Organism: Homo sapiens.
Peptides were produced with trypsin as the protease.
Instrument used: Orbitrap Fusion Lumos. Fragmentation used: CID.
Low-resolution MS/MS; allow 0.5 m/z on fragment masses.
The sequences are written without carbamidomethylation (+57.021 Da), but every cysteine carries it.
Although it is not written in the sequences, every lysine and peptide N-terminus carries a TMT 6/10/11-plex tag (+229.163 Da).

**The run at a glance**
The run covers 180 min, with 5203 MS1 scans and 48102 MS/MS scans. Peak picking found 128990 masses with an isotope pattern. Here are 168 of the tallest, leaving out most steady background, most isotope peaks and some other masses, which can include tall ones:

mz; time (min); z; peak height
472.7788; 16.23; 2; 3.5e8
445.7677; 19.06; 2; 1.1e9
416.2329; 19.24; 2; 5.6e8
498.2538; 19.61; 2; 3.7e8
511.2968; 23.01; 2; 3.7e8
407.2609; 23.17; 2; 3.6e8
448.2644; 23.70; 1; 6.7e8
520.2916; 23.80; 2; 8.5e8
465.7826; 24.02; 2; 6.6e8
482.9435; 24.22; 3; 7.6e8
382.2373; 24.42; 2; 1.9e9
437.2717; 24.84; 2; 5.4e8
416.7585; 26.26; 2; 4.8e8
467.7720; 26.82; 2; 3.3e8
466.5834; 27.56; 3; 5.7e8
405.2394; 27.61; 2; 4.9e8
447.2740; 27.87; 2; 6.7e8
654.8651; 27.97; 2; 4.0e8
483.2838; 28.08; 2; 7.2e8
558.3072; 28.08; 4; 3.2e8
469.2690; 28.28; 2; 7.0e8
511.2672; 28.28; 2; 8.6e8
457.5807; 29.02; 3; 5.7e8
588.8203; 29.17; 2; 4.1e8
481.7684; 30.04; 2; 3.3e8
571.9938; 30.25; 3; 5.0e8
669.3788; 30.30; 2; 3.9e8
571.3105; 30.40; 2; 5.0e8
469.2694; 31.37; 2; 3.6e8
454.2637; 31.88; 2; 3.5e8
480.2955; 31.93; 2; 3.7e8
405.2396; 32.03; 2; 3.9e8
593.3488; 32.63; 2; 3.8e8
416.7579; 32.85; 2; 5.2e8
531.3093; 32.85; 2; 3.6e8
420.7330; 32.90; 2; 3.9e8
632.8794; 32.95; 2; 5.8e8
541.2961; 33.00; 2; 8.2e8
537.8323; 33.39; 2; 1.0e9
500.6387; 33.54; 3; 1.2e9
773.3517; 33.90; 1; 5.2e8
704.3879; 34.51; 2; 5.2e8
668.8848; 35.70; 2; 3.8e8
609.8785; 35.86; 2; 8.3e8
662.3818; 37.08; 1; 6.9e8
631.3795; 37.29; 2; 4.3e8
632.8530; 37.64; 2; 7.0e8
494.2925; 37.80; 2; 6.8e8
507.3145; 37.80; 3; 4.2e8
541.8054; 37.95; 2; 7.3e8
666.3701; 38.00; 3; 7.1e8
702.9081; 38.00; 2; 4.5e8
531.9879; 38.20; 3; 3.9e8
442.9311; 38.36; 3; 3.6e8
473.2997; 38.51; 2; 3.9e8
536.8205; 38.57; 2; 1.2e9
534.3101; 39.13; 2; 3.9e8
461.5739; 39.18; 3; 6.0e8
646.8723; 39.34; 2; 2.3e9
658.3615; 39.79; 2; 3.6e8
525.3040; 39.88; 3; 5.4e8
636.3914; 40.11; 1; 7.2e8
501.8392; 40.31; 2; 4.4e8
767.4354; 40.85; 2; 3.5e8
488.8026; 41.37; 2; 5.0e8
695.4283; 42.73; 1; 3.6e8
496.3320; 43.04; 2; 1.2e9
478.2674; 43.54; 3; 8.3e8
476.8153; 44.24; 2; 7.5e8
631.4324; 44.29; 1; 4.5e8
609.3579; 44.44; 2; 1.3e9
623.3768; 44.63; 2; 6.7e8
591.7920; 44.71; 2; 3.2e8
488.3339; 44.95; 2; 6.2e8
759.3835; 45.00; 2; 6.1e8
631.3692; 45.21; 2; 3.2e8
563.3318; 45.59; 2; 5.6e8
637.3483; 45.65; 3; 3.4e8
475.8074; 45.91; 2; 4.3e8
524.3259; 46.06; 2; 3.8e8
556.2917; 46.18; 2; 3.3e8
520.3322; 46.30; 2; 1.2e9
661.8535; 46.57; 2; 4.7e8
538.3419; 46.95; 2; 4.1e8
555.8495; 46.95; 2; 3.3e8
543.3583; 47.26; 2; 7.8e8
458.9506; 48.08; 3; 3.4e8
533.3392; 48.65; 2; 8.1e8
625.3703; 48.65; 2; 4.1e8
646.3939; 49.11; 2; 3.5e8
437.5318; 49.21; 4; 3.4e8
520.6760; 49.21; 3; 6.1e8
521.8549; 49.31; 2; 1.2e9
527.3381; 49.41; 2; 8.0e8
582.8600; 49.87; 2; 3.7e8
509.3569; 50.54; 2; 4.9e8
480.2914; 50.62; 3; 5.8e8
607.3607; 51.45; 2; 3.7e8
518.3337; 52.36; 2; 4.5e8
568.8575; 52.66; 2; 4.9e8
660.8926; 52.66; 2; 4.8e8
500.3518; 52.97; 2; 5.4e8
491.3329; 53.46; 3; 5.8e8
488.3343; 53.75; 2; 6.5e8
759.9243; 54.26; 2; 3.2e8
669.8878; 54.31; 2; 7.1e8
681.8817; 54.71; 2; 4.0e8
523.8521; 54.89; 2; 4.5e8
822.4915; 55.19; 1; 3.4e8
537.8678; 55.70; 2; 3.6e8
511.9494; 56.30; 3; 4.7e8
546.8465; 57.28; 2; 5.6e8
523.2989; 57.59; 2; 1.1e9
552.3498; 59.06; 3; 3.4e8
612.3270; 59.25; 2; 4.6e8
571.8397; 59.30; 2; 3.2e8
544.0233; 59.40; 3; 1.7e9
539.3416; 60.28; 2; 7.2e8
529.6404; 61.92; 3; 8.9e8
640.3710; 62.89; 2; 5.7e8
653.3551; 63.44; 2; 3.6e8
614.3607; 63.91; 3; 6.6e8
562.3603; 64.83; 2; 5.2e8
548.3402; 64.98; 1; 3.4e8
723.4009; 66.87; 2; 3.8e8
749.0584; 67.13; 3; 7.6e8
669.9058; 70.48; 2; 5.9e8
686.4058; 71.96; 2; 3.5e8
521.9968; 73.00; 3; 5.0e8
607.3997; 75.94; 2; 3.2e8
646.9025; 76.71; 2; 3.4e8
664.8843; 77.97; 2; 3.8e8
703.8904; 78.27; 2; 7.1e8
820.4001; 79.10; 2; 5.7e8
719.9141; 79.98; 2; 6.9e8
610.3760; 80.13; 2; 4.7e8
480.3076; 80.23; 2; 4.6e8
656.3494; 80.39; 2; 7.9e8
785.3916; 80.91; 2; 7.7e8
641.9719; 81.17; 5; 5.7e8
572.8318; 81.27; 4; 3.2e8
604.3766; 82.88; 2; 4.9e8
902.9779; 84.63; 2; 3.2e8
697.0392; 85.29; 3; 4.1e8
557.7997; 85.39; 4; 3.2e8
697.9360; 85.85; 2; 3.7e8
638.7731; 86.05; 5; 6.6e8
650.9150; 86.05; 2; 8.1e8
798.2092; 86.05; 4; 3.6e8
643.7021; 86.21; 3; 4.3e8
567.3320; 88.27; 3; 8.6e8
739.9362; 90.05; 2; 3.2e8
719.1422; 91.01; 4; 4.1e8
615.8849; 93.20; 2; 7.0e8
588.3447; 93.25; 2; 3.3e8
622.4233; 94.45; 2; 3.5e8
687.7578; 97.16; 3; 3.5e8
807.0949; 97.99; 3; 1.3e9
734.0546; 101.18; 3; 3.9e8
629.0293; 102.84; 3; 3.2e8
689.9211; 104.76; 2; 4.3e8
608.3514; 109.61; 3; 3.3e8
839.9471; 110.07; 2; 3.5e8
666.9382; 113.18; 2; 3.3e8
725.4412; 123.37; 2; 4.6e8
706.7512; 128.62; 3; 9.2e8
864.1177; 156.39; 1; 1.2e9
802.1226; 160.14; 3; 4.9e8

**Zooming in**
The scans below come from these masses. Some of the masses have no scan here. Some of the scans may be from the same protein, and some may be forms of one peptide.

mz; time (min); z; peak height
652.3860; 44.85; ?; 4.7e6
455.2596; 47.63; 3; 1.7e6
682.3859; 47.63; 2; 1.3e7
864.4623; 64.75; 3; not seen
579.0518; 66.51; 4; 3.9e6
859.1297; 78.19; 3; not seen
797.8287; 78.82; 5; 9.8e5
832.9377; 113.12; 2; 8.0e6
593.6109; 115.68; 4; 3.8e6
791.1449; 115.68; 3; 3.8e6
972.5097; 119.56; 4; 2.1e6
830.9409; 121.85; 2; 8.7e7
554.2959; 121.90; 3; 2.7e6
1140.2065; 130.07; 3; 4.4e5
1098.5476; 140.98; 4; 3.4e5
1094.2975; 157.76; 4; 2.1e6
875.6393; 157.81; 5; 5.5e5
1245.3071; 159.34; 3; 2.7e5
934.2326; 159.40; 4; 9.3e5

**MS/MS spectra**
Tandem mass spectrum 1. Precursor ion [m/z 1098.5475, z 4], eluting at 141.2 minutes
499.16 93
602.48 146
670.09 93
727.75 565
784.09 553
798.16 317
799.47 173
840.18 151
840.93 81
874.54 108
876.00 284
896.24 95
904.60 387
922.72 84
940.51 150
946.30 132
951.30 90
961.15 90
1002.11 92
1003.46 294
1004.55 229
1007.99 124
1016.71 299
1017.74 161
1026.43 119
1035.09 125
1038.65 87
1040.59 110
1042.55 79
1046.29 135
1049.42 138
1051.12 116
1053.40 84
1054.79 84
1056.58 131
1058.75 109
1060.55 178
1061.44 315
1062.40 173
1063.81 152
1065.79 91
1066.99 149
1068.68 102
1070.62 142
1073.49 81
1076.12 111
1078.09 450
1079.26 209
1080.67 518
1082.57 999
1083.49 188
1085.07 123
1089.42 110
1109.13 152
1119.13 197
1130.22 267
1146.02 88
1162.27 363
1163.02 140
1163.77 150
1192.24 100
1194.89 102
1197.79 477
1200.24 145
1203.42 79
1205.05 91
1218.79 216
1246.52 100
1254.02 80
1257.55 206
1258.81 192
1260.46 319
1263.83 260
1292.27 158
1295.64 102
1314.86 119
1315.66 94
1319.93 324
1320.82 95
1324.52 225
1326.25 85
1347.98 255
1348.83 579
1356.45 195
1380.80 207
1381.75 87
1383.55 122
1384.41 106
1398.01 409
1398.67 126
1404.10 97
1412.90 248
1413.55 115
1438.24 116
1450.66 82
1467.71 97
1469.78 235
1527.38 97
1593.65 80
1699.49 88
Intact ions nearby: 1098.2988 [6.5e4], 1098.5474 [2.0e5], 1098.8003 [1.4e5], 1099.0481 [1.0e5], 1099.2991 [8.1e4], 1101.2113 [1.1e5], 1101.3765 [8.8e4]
Candidate: VSADGSQEPTHDILQM[Oxidation]LSDLQESVASSRPQEVSAYLTR selected as M+1 (0.98)
Source protein: Armadillo repeat-containing protein 6 (ARMC6, Q6NXE6)
Peak labels: 602.48 -> b(4), 670.09 -> b(11)++, 727.75 -> b(12)++, 784.09 -> b(13)++, 874.54 -> b(7), 904.60 -> b(15)++ or y(24)+++, 1003.46 -> b(8), 1004.55 -> b(8) isotope, 1061.44 -> y(19)++, 1078.09 -> b(18)++, 1082.57 -> b(9)-H2O, 1083.49 -> b(9)-H2O isotope, 1162.27 -> y(21)++, 1163.77 -> y(10), 1192.24 -> b(20)++, 1218.79 -> y(22)++, 1292.27 -> y(23)++, 1319.93 -> y(11), 1356.45 -> y(24)++, 1412.90 -> y(25)++

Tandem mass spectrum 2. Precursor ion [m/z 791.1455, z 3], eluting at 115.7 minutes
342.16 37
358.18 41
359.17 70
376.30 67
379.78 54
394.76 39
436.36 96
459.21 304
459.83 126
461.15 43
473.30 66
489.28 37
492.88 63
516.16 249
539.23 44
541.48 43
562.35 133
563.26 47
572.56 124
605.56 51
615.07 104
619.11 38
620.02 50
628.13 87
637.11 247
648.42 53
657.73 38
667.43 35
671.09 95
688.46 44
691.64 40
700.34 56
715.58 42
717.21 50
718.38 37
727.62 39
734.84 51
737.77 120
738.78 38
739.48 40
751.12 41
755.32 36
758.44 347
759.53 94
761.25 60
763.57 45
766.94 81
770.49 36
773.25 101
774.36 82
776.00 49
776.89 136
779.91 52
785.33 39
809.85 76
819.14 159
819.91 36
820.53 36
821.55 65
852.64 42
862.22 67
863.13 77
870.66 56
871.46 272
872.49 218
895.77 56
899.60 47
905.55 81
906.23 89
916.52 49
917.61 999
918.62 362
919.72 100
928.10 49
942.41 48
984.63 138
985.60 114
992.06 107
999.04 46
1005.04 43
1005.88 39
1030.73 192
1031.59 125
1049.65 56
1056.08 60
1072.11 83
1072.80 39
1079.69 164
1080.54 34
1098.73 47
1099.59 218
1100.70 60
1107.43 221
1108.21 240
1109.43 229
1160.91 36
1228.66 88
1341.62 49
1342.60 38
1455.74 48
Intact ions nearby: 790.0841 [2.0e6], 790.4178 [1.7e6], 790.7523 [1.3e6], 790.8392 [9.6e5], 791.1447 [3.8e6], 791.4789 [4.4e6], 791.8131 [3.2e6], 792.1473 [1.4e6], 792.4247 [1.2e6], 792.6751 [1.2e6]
Candidate: CATPVIIDEILPSKK (0.99)
Source protein: Targeting protein for Xklp2 (TPX2, Q9ULW0)
Peak labels: 376.30 -> y(1), 436.36 -> b(6)++, 459.21 -> y(4)++, 492.88 -> b(7)++, 516.16 -> y(5)++, 562.35 -> b(3), 563.26 -> b(3) isotope, 572.56 -> y(6)++, 615.07 -> b(9)++, 628.13 -> y(7)-H2O++, 637.11 -> y(7)++, 715.58 -> y(2)-H2O, 751.12 -> y(9)++, 758.44 -> b(5), 759.53 -> b(5) isotope, 776.89 -> b(12)++, 820.53 -> y(3), 871.46 -> b(6), 899.60 -> y(4)-H2O, 905.55 -> y(12)++, 917.61 -> y(4), 918.62 -> y(4) isotope, 984.63 -> b(7), 992.06 -> y(14)++, 1030.73 -> y(5), 1031.59 -> y(5) isotope, 1099.59 -> b(8), 1100.70 -> b(8) isotope, 1228.66 -> b(9)

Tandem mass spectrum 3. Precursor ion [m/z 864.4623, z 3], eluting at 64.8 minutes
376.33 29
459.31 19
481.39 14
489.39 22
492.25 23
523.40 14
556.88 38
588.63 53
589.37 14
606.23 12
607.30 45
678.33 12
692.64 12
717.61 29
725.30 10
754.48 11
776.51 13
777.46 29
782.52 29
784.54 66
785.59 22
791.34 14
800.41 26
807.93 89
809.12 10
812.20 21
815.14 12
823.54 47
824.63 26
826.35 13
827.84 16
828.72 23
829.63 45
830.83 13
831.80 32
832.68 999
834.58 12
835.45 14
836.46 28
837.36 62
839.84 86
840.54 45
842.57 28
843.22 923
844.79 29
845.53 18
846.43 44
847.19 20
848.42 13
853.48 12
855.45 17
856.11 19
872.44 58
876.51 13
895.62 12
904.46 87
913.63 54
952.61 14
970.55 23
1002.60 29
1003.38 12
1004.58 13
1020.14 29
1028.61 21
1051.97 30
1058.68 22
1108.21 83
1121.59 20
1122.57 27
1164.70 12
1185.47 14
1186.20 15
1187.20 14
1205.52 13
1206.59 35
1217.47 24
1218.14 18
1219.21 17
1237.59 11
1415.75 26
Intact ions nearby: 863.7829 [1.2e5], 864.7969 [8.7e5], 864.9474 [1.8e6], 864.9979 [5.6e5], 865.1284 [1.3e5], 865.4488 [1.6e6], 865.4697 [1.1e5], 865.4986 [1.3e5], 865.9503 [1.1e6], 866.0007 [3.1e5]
Candidate: M[Oxidation]PTKEDEEEDEPVVIK (0.90)
Source protein: Targeting protein for Xklp2 (TPX2, Q9ULW0)
Peak labels: 376.33 -> y(1), 489.39 -> y(2), 782.52 -> b(9)++, 784.54 -> y(5), 785.59 -> y(5) isotope, 839.84 -> b(10)++, 904.46 -> b(11)++, 913.63 -> y(6), 1002.60 -> b(13)++, 1028.61 -> y(7), 1051.97 -> b(14)++, 1108.21 -> y(15)++, 1415.75 -> y(10)

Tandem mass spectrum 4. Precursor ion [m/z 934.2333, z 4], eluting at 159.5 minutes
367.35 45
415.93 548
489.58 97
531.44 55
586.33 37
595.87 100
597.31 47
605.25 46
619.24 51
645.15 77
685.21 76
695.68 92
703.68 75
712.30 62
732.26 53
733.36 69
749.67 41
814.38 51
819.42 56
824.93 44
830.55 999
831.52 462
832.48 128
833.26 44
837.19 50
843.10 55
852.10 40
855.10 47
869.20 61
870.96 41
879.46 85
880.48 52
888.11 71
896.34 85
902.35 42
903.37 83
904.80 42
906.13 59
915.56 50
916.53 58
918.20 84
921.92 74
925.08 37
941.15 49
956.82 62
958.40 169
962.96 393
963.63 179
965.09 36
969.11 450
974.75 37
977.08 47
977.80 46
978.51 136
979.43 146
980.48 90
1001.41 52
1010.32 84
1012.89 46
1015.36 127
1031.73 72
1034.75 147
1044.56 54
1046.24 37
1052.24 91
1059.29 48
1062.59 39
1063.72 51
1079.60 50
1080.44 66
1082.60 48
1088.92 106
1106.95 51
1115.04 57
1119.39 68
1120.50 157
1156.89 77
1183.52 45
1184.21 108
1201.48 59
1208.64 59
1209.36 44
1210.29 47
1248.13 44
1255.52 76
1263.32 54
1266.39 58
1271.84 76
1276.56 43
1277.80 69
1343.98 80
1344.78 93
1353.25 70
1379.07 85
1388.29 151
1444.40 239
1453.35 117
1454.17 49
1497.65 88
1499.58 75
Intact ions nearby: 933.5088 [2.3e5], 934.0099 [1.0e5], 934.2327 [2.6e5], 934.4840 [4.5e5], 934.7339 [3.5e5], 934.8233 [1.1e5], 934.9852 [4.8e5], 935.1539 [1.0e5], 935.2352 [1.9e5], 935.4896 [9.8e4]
Candidate: SDVNSFVTECEPSELFQLQTYSLPPFLK (0.99)
Source protein: Phosphatidate cytidylyltransferase 1 (CDS1, Q92903)
Peak labels: 415.93 -> y(5)++, 531.44 -> b(3), 732.26 -> b(5), 733.36 -> y(4), 830.55 -> y(5), 831.52 -> y(5) isotope, 879.46 -> b(6), 880.48 -> b(6) isotope, 978.51 -> b(7), 1079.60 -> b(8), 1208.64 -> b(9), 1343.98 -> b(21)-H2O++, 1379.07 -> y(21)++, 1497.65 -> b(11)

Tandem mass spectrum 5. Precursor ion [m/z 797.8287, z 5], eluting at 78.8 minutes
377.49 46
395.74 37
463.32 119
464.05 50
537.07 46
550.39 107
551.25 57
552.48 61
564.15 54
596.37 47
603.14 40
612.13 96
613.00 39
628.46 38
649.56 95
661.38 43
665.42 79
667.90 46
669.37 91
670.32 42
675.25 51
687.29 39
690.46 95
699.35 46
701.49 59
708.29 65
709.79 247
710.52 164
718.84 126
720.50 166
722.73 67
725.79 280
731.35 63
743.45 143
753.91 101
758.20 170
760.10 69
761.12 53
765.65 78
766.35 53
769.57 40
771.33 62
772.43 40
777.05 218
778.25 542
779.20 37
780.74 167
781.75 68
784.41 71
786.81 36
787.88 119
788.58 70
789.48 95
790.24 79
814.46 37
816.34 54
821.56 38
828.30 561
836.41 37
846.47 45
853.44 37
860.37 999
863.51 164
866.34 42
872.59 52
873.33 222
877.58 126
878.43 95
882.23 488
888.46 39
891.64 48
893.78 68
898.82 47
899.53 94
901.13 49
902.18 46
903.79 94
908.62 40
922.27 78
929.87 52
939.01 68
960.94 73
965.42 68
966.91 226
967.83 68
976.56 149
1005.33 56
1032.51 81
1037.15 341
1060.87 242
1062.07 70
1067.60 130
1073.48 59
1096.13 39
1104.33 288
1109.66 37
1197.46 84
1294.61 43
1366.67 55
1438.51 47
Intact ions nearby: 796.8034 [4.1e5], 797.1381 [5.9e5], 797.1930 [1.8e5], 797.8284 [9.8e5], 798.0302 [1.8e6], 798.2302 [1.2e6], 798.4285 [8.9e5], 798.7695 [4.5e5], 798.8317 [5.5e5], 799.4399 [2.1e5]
Candidate: unassigned

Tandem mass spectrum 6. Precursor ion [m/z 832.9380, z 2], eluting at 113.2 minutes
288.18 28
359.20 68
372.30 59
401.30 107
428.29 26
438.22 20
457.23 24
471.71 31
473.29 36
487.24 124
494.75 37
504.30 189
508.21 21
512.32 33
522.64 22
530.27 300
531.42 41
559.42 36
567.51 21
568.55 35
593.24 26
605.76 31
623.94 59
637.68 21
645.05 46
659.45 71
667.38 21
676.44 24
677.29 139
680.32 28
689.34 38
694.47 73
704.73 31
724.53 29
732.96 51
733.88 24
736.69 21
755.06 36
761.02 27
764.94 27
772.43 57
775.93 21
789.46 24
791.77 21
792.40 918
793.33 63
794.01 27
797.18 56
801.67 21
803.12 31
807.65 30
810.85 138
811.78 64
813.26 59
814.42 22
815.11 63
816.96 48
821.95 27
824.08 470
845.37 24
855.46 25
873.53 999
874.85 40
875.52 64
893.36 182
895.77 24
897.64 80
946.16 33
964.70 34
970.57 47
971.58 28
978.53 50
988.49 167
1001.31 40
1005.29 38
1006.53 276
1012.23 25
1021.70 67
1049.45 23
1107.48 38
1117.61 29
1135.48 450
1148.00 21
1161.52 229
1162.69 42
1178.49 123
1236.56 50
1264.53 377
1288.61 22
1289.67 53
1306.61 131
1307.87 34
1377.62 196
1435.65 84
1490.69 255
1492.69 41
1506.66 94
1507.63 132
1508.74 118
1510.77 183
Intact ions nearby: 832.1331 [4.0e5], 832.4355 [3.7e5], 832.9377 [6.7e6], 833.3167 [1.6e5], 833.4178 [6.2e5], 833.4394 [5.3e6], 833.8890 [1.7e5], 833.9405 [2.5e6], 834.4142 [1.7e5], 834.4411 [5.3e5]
Candidate: EQW[Trp->Kynurenin]DTIEELIR (0.90)
Source protein: 2,4-dienoyl-CoA reductase [(3E)-enoyl-CoA-producing], mitochondrial (DECR1, Q16698)
Peak labels: 288.18 -> y(2), 359.20 -> b(1), 401.30 -> y(3), 487.24 -> b(2), 512.32 -> y(4)-H2O, 530.27 -> y(4), 531.42 -> y(4) isotope, 677.29 -> b(3), 772.43 -> y(6), 792.40 -> b(4), 793.33 -> b(4) isotope, 824.08 -> p-H2O++, 855.46 -> y(7)-H2O, 873.53 -> y(7), 893.36 -> b(5), 988.49 -> y(8), 1006.53 -> b(6), 1107.48 -> a(7), 1135.48 -> b(7), 1161.52 -> y(9)-NH3, 1162.69 -> y(9)-NH3 isotope, 1178.49 -> y(9), 1236.56 -> a(8), 1264.53 -> b(8), 1288.61 -> y(10)-H2O, 1289.67 -> y(10)-NH3, 1306.61 -> y(10), 1377.62 -> b(9), 1490.69 -> b(10)

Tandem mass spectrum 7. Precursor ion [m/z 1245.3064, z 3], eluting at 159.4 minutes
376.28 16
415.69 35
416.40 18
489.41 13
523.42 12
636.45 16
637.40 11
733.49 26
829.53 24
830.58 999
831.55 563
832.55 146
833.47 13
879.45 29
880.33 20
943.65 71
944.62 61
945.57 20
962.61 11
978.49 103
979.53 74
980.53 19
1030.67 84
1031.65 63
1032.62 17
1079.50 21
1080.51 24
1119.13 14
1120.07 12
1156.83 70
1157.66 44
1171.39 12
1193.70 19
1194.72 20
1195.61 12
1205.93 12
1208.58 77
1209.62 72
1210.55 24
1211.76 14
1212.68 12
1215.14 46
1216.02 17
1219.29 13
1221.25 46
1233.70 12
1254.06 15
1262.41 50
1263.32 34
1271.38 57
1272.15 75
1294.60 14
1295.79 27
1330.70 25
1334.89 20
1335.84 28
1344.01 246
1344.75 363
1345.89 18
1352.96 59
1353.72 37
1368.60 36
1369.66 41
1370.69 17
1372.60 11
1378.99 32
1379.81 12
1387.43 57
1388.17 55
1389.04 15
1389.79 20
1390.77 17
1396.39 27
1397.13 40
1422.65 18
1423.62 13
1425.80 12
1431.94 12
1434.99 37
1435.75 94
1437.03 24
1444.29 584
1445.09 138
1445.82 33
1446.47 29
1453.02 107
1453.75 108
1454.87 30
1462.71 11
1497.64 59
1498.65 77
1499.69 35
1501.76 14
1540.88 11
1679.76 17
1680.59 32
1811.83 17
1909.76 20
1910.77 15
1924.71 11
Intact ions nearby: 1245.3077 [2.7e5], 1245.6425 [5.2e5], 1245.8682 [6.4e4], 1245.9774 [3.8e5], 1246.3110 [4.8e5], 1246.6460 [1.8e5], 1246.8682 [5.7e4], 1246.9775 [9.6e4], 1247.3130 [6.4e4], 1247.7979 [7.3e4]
Same neutral mass as scan 4, at another charge and at about the same time. The peaks in common include scan 4's b(7), b(8), b(9), b(11), y(4), y(5), y(5)++ and y(21)++.
Candidate: SDVNSFVTECEPSELFQLQTYSLPPFLK (0.99)
Source protein: Phosphatidate cytidylyltransferase 1 (CDS1, Q92903)
Peak labels: 415.69 -> y(5)++, 733.49 -> y(4), 830.58 -> y(5), 831.55 -> y(5) isotope, 879.45 -> b(6), 880.33 -> b(6) isotope, 943.65 -> y(6), 978.49 -> b(7), 979.53 -> b(7) isotope, 1030.67 -> y(7), 1031.65 -> y(7) isotope, 1079.50 -> b(8), 1208.58 -> b(9), 1209.62 -> b(9) isotope, 1344.01 -> b(21)-H2O++ or b(21)-NH3++, 1368.60 -> b(10), 1369.66 -> y(21)-H2O++, 1378.99 -> y(21)++, 1396.39 -> b(22)++, 1453.02 -> b(23)++, 1497.64 -> b(11)

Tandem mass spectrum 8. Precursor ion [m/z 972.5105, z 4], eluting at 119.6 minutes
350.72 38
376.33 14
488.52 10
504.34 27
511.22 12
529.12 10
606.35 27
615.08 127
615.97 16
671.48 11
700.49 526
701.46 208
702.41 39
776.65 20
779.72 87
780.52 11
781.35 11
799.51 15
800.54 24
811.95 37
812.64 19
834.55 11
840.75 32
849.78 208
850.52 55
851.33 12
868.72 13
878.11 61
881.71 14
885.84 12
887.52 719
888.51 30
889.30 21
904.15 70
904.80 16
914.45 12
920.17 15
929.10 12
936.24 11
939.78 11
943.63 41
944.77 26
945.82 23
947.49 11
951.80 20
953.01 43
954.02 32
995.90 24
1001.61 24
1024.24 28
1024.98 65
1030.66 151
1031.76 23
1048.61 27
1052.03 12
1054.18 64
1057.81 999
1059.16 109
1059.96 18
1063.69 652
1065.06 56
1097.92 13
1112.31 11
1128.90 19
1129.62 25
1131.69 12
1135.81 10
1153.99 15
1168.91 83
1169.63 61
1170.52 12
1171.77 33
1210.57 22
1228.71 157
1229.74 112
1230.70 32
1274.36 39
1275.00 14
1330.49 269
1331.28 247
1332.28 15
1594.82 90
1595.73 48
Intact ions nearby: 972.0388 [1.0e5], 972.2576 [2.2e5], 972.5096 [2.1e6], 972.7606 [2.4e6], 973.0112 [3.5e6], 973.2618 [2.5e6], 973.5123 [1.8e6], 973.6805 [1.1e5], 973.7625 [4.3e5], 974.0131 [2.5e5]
Candidate: LENVLFGPHDCSHAPPDGYPIIPTSGSVPVQK (0.90)
Source protein: Exosome complex component 10 (EXOSC10, Q01780)
Peak labels: 350.72 -> y(4)++, 504.34 -> y(2), 615.08 -> y(10)++, 700.49 -> y(4), 701.46 -> y(4) isotope, 776.65 -> y(13)++, 779.72 -> b(19)+++, 849.78 -> b(21)+++, 887.52 -> b(22)+++, 904.15 -> b(14)++, 943.63 -> y(7), 944.77 -> y(7) isotope, 1030.66 -> y(8), 1031.76 -> y(8) isotope, 1063.69 -> b(28)+++, 1168.91 -> b(19)++, 1228.71 -> y(10), 1229.74 -> y(10) isotope, 1330.49 -> b(22)++

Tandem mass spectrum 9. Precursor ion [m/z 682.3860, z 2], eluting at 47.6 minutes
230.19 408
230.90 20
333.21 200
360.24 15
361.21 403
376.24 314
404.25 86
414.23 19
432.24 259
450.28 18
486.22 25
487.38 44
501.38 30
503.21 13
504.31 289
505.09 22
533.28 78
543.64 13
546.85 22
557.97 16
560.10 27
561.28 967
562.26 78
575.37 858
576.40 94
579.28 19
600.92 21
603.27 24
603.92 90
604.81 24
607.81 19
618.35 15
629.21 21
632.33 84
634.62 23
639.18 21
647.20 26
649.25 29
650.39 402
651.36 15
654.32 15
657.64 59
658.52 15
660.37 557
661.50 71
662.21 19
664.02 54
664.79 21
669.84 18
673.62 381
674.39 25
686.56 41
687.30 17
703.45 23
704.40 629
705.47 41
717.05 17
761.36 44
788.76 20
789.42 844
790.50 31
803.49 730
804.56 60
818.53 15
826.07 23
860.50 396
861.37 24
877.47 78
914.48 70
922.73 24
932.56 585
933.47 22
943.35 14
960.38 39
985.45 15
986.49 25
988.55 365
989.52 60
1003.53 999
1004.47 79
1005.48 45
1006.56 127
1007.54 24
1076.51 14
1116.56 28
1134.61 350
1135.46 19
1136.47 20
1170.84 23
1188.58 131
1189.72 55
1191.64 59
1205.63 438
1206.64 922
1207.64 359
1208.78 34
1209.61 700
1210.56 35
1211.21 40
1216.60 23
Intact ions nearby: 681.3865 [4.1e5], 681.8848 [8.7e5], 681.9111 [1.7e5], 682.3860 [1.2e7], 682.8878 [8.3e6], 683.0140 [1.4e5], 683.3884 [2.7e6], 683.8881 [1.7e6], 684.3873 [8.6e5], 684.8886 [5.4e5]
Candidate: MAEVEAQK (0.99)
Source protein: Targeting protein for Xklp2 (TPX2, Q9ULW0)
Peak labels: 333.21 -> a(1), 361.21 -> b(1), 376.24 -> y(1), 404.25 -> a(2), 432.24 -> b(2), 487.38 -> y(2)-NH3, 504.31 -> y(2), 533.28 -> a(3), 561.28 -> b(3), 562.26 -> b(3) isotope, 575.37 -> y(3), 576.40 -> y(3) isotope, 632.33 -> a(4), 660.37 -> b(4), 661.50 -> b(4) isotope, 673.62 -> p-H2O++, 704.40 -> y(4), 705.47 -> y(4) isotope, 761.36 -> a(5), 789.42 -> b(5), 790.50 -> b(5) isotope, 803.49 -> y(5), 804.56 -> y(5) isotope, 860.50 -> b(6), 861.37 -> b(6) isotope, 914.48 -> y(6)-H2O, 932.56 -> y(6), 933.47 -> y(6) isotope, 986.49 -> y(7)-NH3, 988.55 -> b(7), 989.52 -> b(7) isotope, 1003.53 -> y(7), 1004.47 -> y(7) isotope

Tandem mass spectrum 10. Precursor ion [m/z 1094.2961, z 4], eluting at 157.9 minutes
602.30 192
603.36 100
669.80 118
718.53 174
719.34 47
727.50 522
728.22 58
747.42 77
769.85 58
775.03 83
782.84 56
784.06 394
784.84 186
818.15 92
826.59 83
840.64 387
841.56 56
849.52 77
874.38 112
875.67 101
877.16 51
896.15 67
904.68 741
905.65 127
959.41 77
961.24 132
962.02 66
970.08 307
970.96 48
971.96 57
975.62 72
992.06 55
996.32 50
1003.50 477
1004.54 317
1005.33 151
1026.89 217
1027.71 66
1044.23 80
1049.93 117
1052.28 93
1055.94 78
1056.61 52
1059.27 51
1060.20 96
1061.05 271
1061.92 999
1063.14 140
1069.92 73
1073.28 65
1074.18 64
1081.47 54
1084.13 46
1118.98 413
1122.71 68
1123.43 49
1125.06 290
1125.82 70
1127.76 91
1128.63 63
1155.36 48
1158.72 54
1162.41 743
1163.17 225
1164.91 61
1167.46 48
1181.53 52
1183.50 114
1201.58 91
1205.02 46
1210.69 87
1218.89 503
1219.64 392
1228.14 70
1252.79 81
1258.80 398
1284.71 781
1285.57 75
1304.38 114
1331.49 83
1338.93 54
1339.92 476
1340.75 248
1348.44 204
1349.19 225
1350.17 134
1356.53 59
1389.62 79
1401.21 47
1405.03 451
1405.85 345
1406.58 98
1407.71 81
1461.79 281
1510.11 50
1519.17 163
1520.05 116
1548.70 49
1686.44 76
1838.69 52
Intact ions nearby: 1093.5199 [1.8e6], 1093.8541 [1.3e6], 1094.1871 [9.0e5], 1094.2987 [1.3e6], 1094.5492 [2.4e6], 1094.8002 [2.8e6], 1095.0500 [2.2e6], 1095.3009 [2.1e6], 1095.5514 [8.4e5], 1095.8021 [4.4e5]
Candidate: VSADGSQEPTHDILQMLSDLQESVASSRPQEVSAYLTR (0.99)
Source protein: Armadillo repeat-containing protein 6 (ARMC6, Q6NXE6)
Peak labels: 602.30 -> b(4), 603.36 -> b(4) isotope, 669.80 -> b(11)++, 727.50 -> b(12)++, 747.42 -> y(13)++, 784.06 -> b(13)++, 840.64 -> b(14)++, 874.38 -> b(7), 904.68 -> b(15)++, 970.08 -> b(16)++, 1003.50 -> b(8), 1004.54 -> b(8) isotope, 1026.89 -> b(17)++, 1052.28 -> y(19)-H2O++, 1061.05 -> y(19)++, 1127.76 -> b(19)++, 1162.41 -> y(21)++, 1183.50 -> b(10)-H2O or b(31)-H2O+++, 1201.58 -> b(10), 1218.89 -> y(22)++, 1348.44 -> y(24)++, 1405.03 -> y(25)++, 1406.58 -> y(12), 1407.71 -> y(12) isotope, 1519.17 -> y(27)++ or b(27)-H2O++, 1548.70 -> b(13)-H2O, 1686.44 -> y(30)++

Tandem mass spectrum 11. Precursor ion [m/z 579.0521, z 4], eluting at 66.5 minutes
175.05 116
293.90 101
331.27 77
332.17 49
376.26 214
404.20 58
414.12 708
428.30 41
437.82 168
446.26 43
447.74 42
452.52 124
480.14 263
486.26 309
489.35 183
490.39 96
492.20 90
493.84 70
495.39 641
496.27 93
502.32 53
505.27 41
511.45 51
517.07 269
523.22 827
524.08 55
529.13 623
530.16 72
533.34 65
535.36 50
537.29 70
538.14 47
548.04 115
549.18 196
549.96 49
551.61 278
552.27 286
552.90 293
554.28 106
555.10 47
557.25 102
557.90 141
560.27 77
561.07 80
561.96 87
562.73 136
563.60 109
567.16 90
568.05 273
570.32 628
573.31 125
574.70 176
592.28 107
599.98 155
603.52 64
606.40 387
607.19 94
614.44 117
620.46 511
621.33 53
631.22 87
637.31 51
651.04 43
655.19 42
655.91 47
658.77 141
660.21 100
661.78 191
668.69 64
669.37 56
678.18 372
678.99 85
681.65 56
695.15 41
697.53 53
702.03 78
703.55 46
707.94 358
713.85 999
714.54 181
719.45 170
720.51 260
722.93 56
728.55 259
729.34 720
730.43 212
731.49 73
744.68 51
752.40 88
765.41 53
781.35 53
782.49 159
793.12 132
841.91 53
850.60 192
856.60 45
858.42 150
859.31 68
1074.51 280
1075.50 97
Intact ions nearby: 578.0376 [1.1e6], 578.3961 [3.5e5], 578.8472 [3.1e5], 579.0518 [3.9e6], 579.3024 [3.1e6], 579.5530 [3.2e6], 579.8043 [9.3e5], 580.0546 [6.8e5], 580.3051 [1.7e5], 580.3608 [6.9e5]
Candidate: TPWDETDHIDKINDR (0.99)
Source protein: Rho GTPase-activating protein 5 (ARHGAP5, Q13017)
Peak labels: 175.05 -> y(1), 331.27 -> b(1), 404.20 -> y(3), 414.12 -> y(8)+++, 428.30 -> b(2), 437.82 -> y(5)++, 452.52 -> y(9)+++, 486.26 -> y(10)+++, 495.39 -> y(6)++, 517.07 -> y(4), 529.13 -> y(11)+++ or b(7)-H2O++, 552.27 -> y(7)++, 574.70 -> p-H2O++++, 606.40 -> b(8)++, 614.44 -> b(3), 620.46 -> y(8)++, 678.18 -> y(9)++, 713.85 -> b(14)+++, 720.51 -> b(10)++, 728.55 -> y(10)++, 729.34 -> b(4), 730.43 -> b(4) isotope, 793.12 -> y(11)++, 850.60 -> y(12)++, 858.42 -> b(5), 859.31 -> b(5) isotope, 1074.51 -> b(7), 1075.50 -> b(7) isotope

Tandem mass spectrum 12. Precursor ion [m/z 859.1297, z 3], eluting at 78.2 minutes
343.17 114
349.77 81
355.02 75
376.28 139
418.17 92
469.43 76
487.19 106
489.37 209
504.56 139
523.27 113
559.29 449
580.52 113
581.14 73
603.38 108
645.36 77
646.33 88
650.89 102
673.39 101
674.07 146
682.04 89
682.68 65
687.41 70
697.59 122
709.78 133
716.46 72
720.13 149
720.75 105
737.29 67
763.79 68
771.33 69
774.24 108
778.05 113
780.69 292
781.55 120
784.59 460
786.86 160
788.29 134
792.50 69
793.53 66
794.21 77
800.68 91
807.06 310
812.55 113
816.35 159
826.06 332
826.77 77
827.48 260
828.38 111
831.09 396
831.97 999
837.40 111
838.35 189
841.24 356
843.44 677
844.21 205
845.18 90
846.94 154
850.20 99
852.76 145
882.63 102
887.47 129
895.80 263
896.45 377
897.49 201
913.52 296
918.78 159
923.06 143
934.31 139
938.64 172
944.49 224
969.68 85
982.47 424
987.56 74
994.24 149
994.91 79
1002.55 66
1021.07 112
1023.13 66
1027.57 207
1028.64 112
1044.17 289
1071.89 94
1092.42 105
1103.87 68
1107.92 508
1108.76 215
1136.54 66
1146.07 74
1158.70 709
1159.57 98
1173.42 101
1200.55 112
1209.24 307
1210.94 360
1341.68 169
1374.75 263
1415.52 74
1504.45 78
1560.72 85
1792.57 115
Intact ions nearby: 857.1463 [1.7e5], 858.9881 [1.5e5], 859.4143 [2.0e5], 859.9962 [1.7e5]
Relative to scan 3, this peptide measures about 16.00 Da lighter. The peaks in common include scan 3's y(1), y(2), y(5), y(6), y(10) and y(15)++. Moved by the same mass, divided by the ion's charge: that scan's b(9)++ to 774.24, b(10)++ to 831.97, b(11)++ to 896.45, b(13)++ to 994.91, b(14)++ to 1044.17.
Candidate: MPTKEDEEEDEPVVIK (0.99)
Source protein: Targeting protein for Xklp2 (TPX2, Q9ULW0)
Peak labels: 376.28 -> y(1), 489.37 -> y(2), 523.27 -> b(5)++, 559.29 -> b(3), 581.14 -> b(6)++, 645.36 -> b(7)++, 687.41 -> y(4), 709.78 -> b(8)++, 774.24 -> b(9)++, 784.59 -> y(5), 831.97 -> b(10)++, 887.47 -> b(11)-H2O++, 896.45 -> b(11)++, 913.52 -> y(6), 994.91 -> b(13)++, 1027.57 -> b(5)-H2O, 1044.17 -> b(14)++, 1107.92 -> y(15)++, 1415.52 -> y(10)

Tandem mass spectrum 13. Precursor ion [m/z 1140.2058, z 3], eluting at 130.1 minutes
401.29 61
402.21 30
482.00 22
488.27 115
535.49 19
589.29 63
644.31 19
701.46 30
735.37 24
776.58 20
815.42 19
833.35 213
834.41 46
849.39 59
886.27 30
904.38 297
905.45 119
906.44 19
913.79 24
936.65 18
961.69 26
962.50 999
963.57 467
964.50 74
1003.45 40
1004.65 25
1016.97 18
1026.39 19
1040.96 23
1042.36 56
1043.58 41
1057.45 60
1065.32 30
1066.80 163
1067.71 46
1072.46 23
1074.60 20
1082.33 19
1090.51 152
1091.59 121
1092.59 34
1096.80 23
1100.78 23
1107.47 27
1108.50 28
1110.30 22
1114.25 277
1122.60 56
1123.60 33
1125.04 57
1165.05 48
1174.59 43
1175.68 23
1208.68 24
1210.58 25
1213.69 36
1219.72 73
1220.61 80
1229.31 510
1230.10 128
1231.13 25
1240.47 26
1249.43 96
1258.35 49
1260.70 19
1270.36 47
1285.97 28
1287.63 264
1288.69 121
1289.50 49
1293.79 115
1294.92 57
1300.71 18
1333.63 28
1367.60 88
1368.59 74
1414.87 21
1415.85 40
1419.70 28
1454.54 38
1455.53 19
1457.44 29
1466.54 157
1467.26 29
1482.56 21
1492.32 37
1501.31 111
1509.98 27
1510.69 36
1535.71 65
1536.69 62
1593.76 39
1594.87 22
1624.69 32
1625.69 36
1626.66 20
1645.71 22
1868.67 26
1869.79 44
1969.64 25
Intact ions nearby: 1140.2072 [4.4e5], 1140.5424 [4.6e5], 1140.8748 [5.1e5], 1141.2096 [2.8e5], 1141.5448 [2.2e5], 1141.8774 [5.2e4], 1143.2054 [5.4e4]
Candidate: FASAENIPDLPYDYSSSLESVADETSPER (0.99)
Source protein: Biotin--protein ligase (HLCS, P50747)
Peak labels: 401.29 -> y(3), 488.27 -> y(4), 589.29 -> y(5), 735.37 -> b(5), 833.35 -> y(7), 834.41 -> y(7) isotope, 849.39 -> b(6), 904.38 -> y(8), 905.45 -> y(8) isotope, 962.50 -> b(7), 963.57 -> b(7) isotope, 1003.45 -> y(9), 1066.80 -> y(19)++, 1072.46 -> y(10)-H2O, 1090.51 -> y(10), 1091.59 -> y(10) isotope, 1114.25 -> y(20)-H2O++, 1165.05 -> b(19)++, 1174.59 -> b(9), 1175.68 -> b(9) isotope, 1208.68 -> b(20)++, 1229.31 -> y(22)++, 1249.43 -> b(21)-H2O++, 1287.63 -> b(10), 1288.69 -> b(10) isotope, 1293.79 -> b(22)++, 1367.60 -> b(11)-NH3, 1368.59 -> b(11)-NH3 isotope, 1415.85 -> b(24)++, 1419.70 -> y(13), 1466.54 -> b(25)++, 1593.76 -> y(15), 1594.87 -> y(15) isotope

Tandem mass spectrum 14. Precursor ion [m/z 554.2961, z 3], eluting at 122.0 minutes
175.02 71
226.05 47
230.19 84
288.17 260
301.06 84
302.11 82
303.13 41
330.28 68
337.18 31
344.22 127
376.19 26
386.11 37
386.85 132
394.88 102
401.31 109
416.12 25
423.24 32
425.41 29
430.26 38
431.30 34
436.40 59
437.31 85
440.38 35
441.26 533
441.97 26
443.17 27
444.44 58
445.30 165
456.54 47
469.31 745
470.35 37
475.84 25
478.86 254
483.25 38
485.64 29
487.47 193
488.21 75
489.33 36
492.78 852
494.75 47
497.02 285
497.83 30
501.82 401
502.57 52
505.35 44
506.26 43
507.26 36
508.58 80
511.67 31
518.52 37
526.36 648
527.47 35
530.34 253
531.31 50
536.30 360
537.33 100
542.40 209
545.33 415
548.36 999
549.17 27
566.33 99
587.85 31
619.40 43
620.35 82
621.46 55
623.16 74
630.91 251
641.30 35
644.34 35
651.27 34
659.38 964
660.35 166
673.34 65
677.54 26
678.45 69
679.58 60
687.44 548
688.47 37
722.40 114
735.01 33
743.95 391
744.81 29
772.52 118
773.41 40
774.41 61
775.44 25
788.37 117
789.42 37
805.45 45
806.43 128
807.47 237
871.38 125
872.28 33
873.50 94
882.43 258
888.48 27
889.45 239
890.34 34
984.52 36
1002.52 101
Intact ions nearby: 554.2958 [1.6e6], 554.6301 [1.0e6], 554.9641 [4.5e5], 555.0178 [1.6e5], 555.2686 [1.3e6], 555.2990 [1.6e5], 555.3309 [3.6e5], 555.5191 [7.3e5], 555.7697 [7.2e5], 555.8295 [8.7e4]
Compared with scan 6, this peptide measures about 3.99 Da lighter. Shared peaks include that scan's y(2), y(3), y(4), y(6) and y(7). Moved by the same mass: scan 6's b(3) to 673.34, b(4) to 788.37, b(5) to 889.45, b(6) to 1002.52.
Candidate: EQWDTIEELIR (0.99)
Source protein: 2,4-dienoyl-CoA reductase [(3E)-enoyl-CoA-producing], mitochondrial (DECR1, Q16698)
Peak labels: 288.17 -> y(2), 330.28 -> y(5)++, 386.85 -> y(6)++, 394.88 -> b(4)++, 401.31 -> y(3), 437.31 -> y(7)++, 445.30 -> b(5)++, 469.31 -> b(2)-H2O, 492.78 -> b(6)-H2O++, 494.75 -> y(8)++, 501.82 -> b(6)++, 530.34 -> y(4), 531.31 -> y(4) isotope, 548.36 -> p-H2O+++, 566.33 -> b(7)++, 587.85 -> y(9)++, 630.91 -> b(8)++, 659.38 -> y(5), 660.35 -> y(5) isotope, 673.34 -> b(3), 687.44 -> b(9)++, 743.95 -> b(10)++, 772.52 -> y(6), 773.41 -> y(6) isotope, 788.37 -> b(4), 789.42 -> b(4) isotope, 871.38 -> b(5)-H2O, 872.28 -> b(5)-H2O isotope, 873.50 -> y(7), 889.45 -> b(5), 890.34 -> b(5) isotope, 984.52 -> b(6)-H2O, 1002.52 -> b(6)

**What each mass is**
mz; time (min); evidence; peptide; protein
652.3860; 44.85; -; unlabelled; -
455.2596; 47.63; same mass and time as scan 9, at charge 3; MAEVEAQK; TPX2
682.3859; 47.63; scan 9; MAEVEAQK; TPX2
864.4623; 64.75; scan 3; M[Oxidation]PTKEDEEEDEPVVIK; TPX2
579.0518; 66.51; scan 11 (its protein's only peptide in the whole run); TPWDETDHIDKINDR; ARHGAP5 (rests on one peptide)
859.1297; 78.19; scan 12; MPTKEDEEEDEPVVIK; TPX2
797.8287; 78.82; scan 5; unlabelled; -
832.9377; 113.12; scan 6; EQW[Trp->Kynurenin]DTIEELIR; DECR1
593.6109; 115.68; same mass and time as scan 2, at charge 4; CATPVIIDEILPSKK; TPX2
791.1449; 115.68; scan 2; CATPVIIDEILPSKK; TPX2
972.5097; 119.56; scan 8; LENVLFGPHDCSHAPPDGYPIIPTSGSVPVQK; EXOSC10
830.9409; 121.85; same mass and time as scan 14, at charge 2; EQWDTIEELIR; DECR1
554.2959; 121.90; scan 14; EQWDTIEELIR; DECR1
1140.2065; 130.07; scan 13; FASAENIPDLPYDYSSSLESVADETSPER; HLCS
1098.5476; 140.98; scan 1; VSADGSQEPTHDILQM[Oxidation]LSDLQESVASSRPQEVSAYLTR selected as M+1; ARMC6
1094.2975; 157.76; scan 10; VSADGSQEPTHDILQMLSDLQESVASSRPQEVSAYLTR; ARMC6
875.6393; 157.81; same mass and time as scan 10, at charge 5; VSADGSQEPTHDILQMLSDLQESVASSRPQEVSAYLTR; ARMC6
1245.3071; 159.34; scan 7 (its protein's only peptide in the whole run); SDVNSFVTECEPSELFQLQTYSLPPFLK; CDS1 (rests on one peptide)
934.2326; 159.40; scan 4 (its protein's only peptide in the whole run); SDVNSFVTECEPSELFQLQTYSLPPFLK; CDS1 (rests on one peptide)

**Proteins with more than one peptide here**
- Scans 2, 3, 9 and 12: 3 peptides of Targeting protein for Xklp2 (TPX2, Q9ULW0). These scans cover residues 145-159, 497-512 and 678-685 of its 747 residues.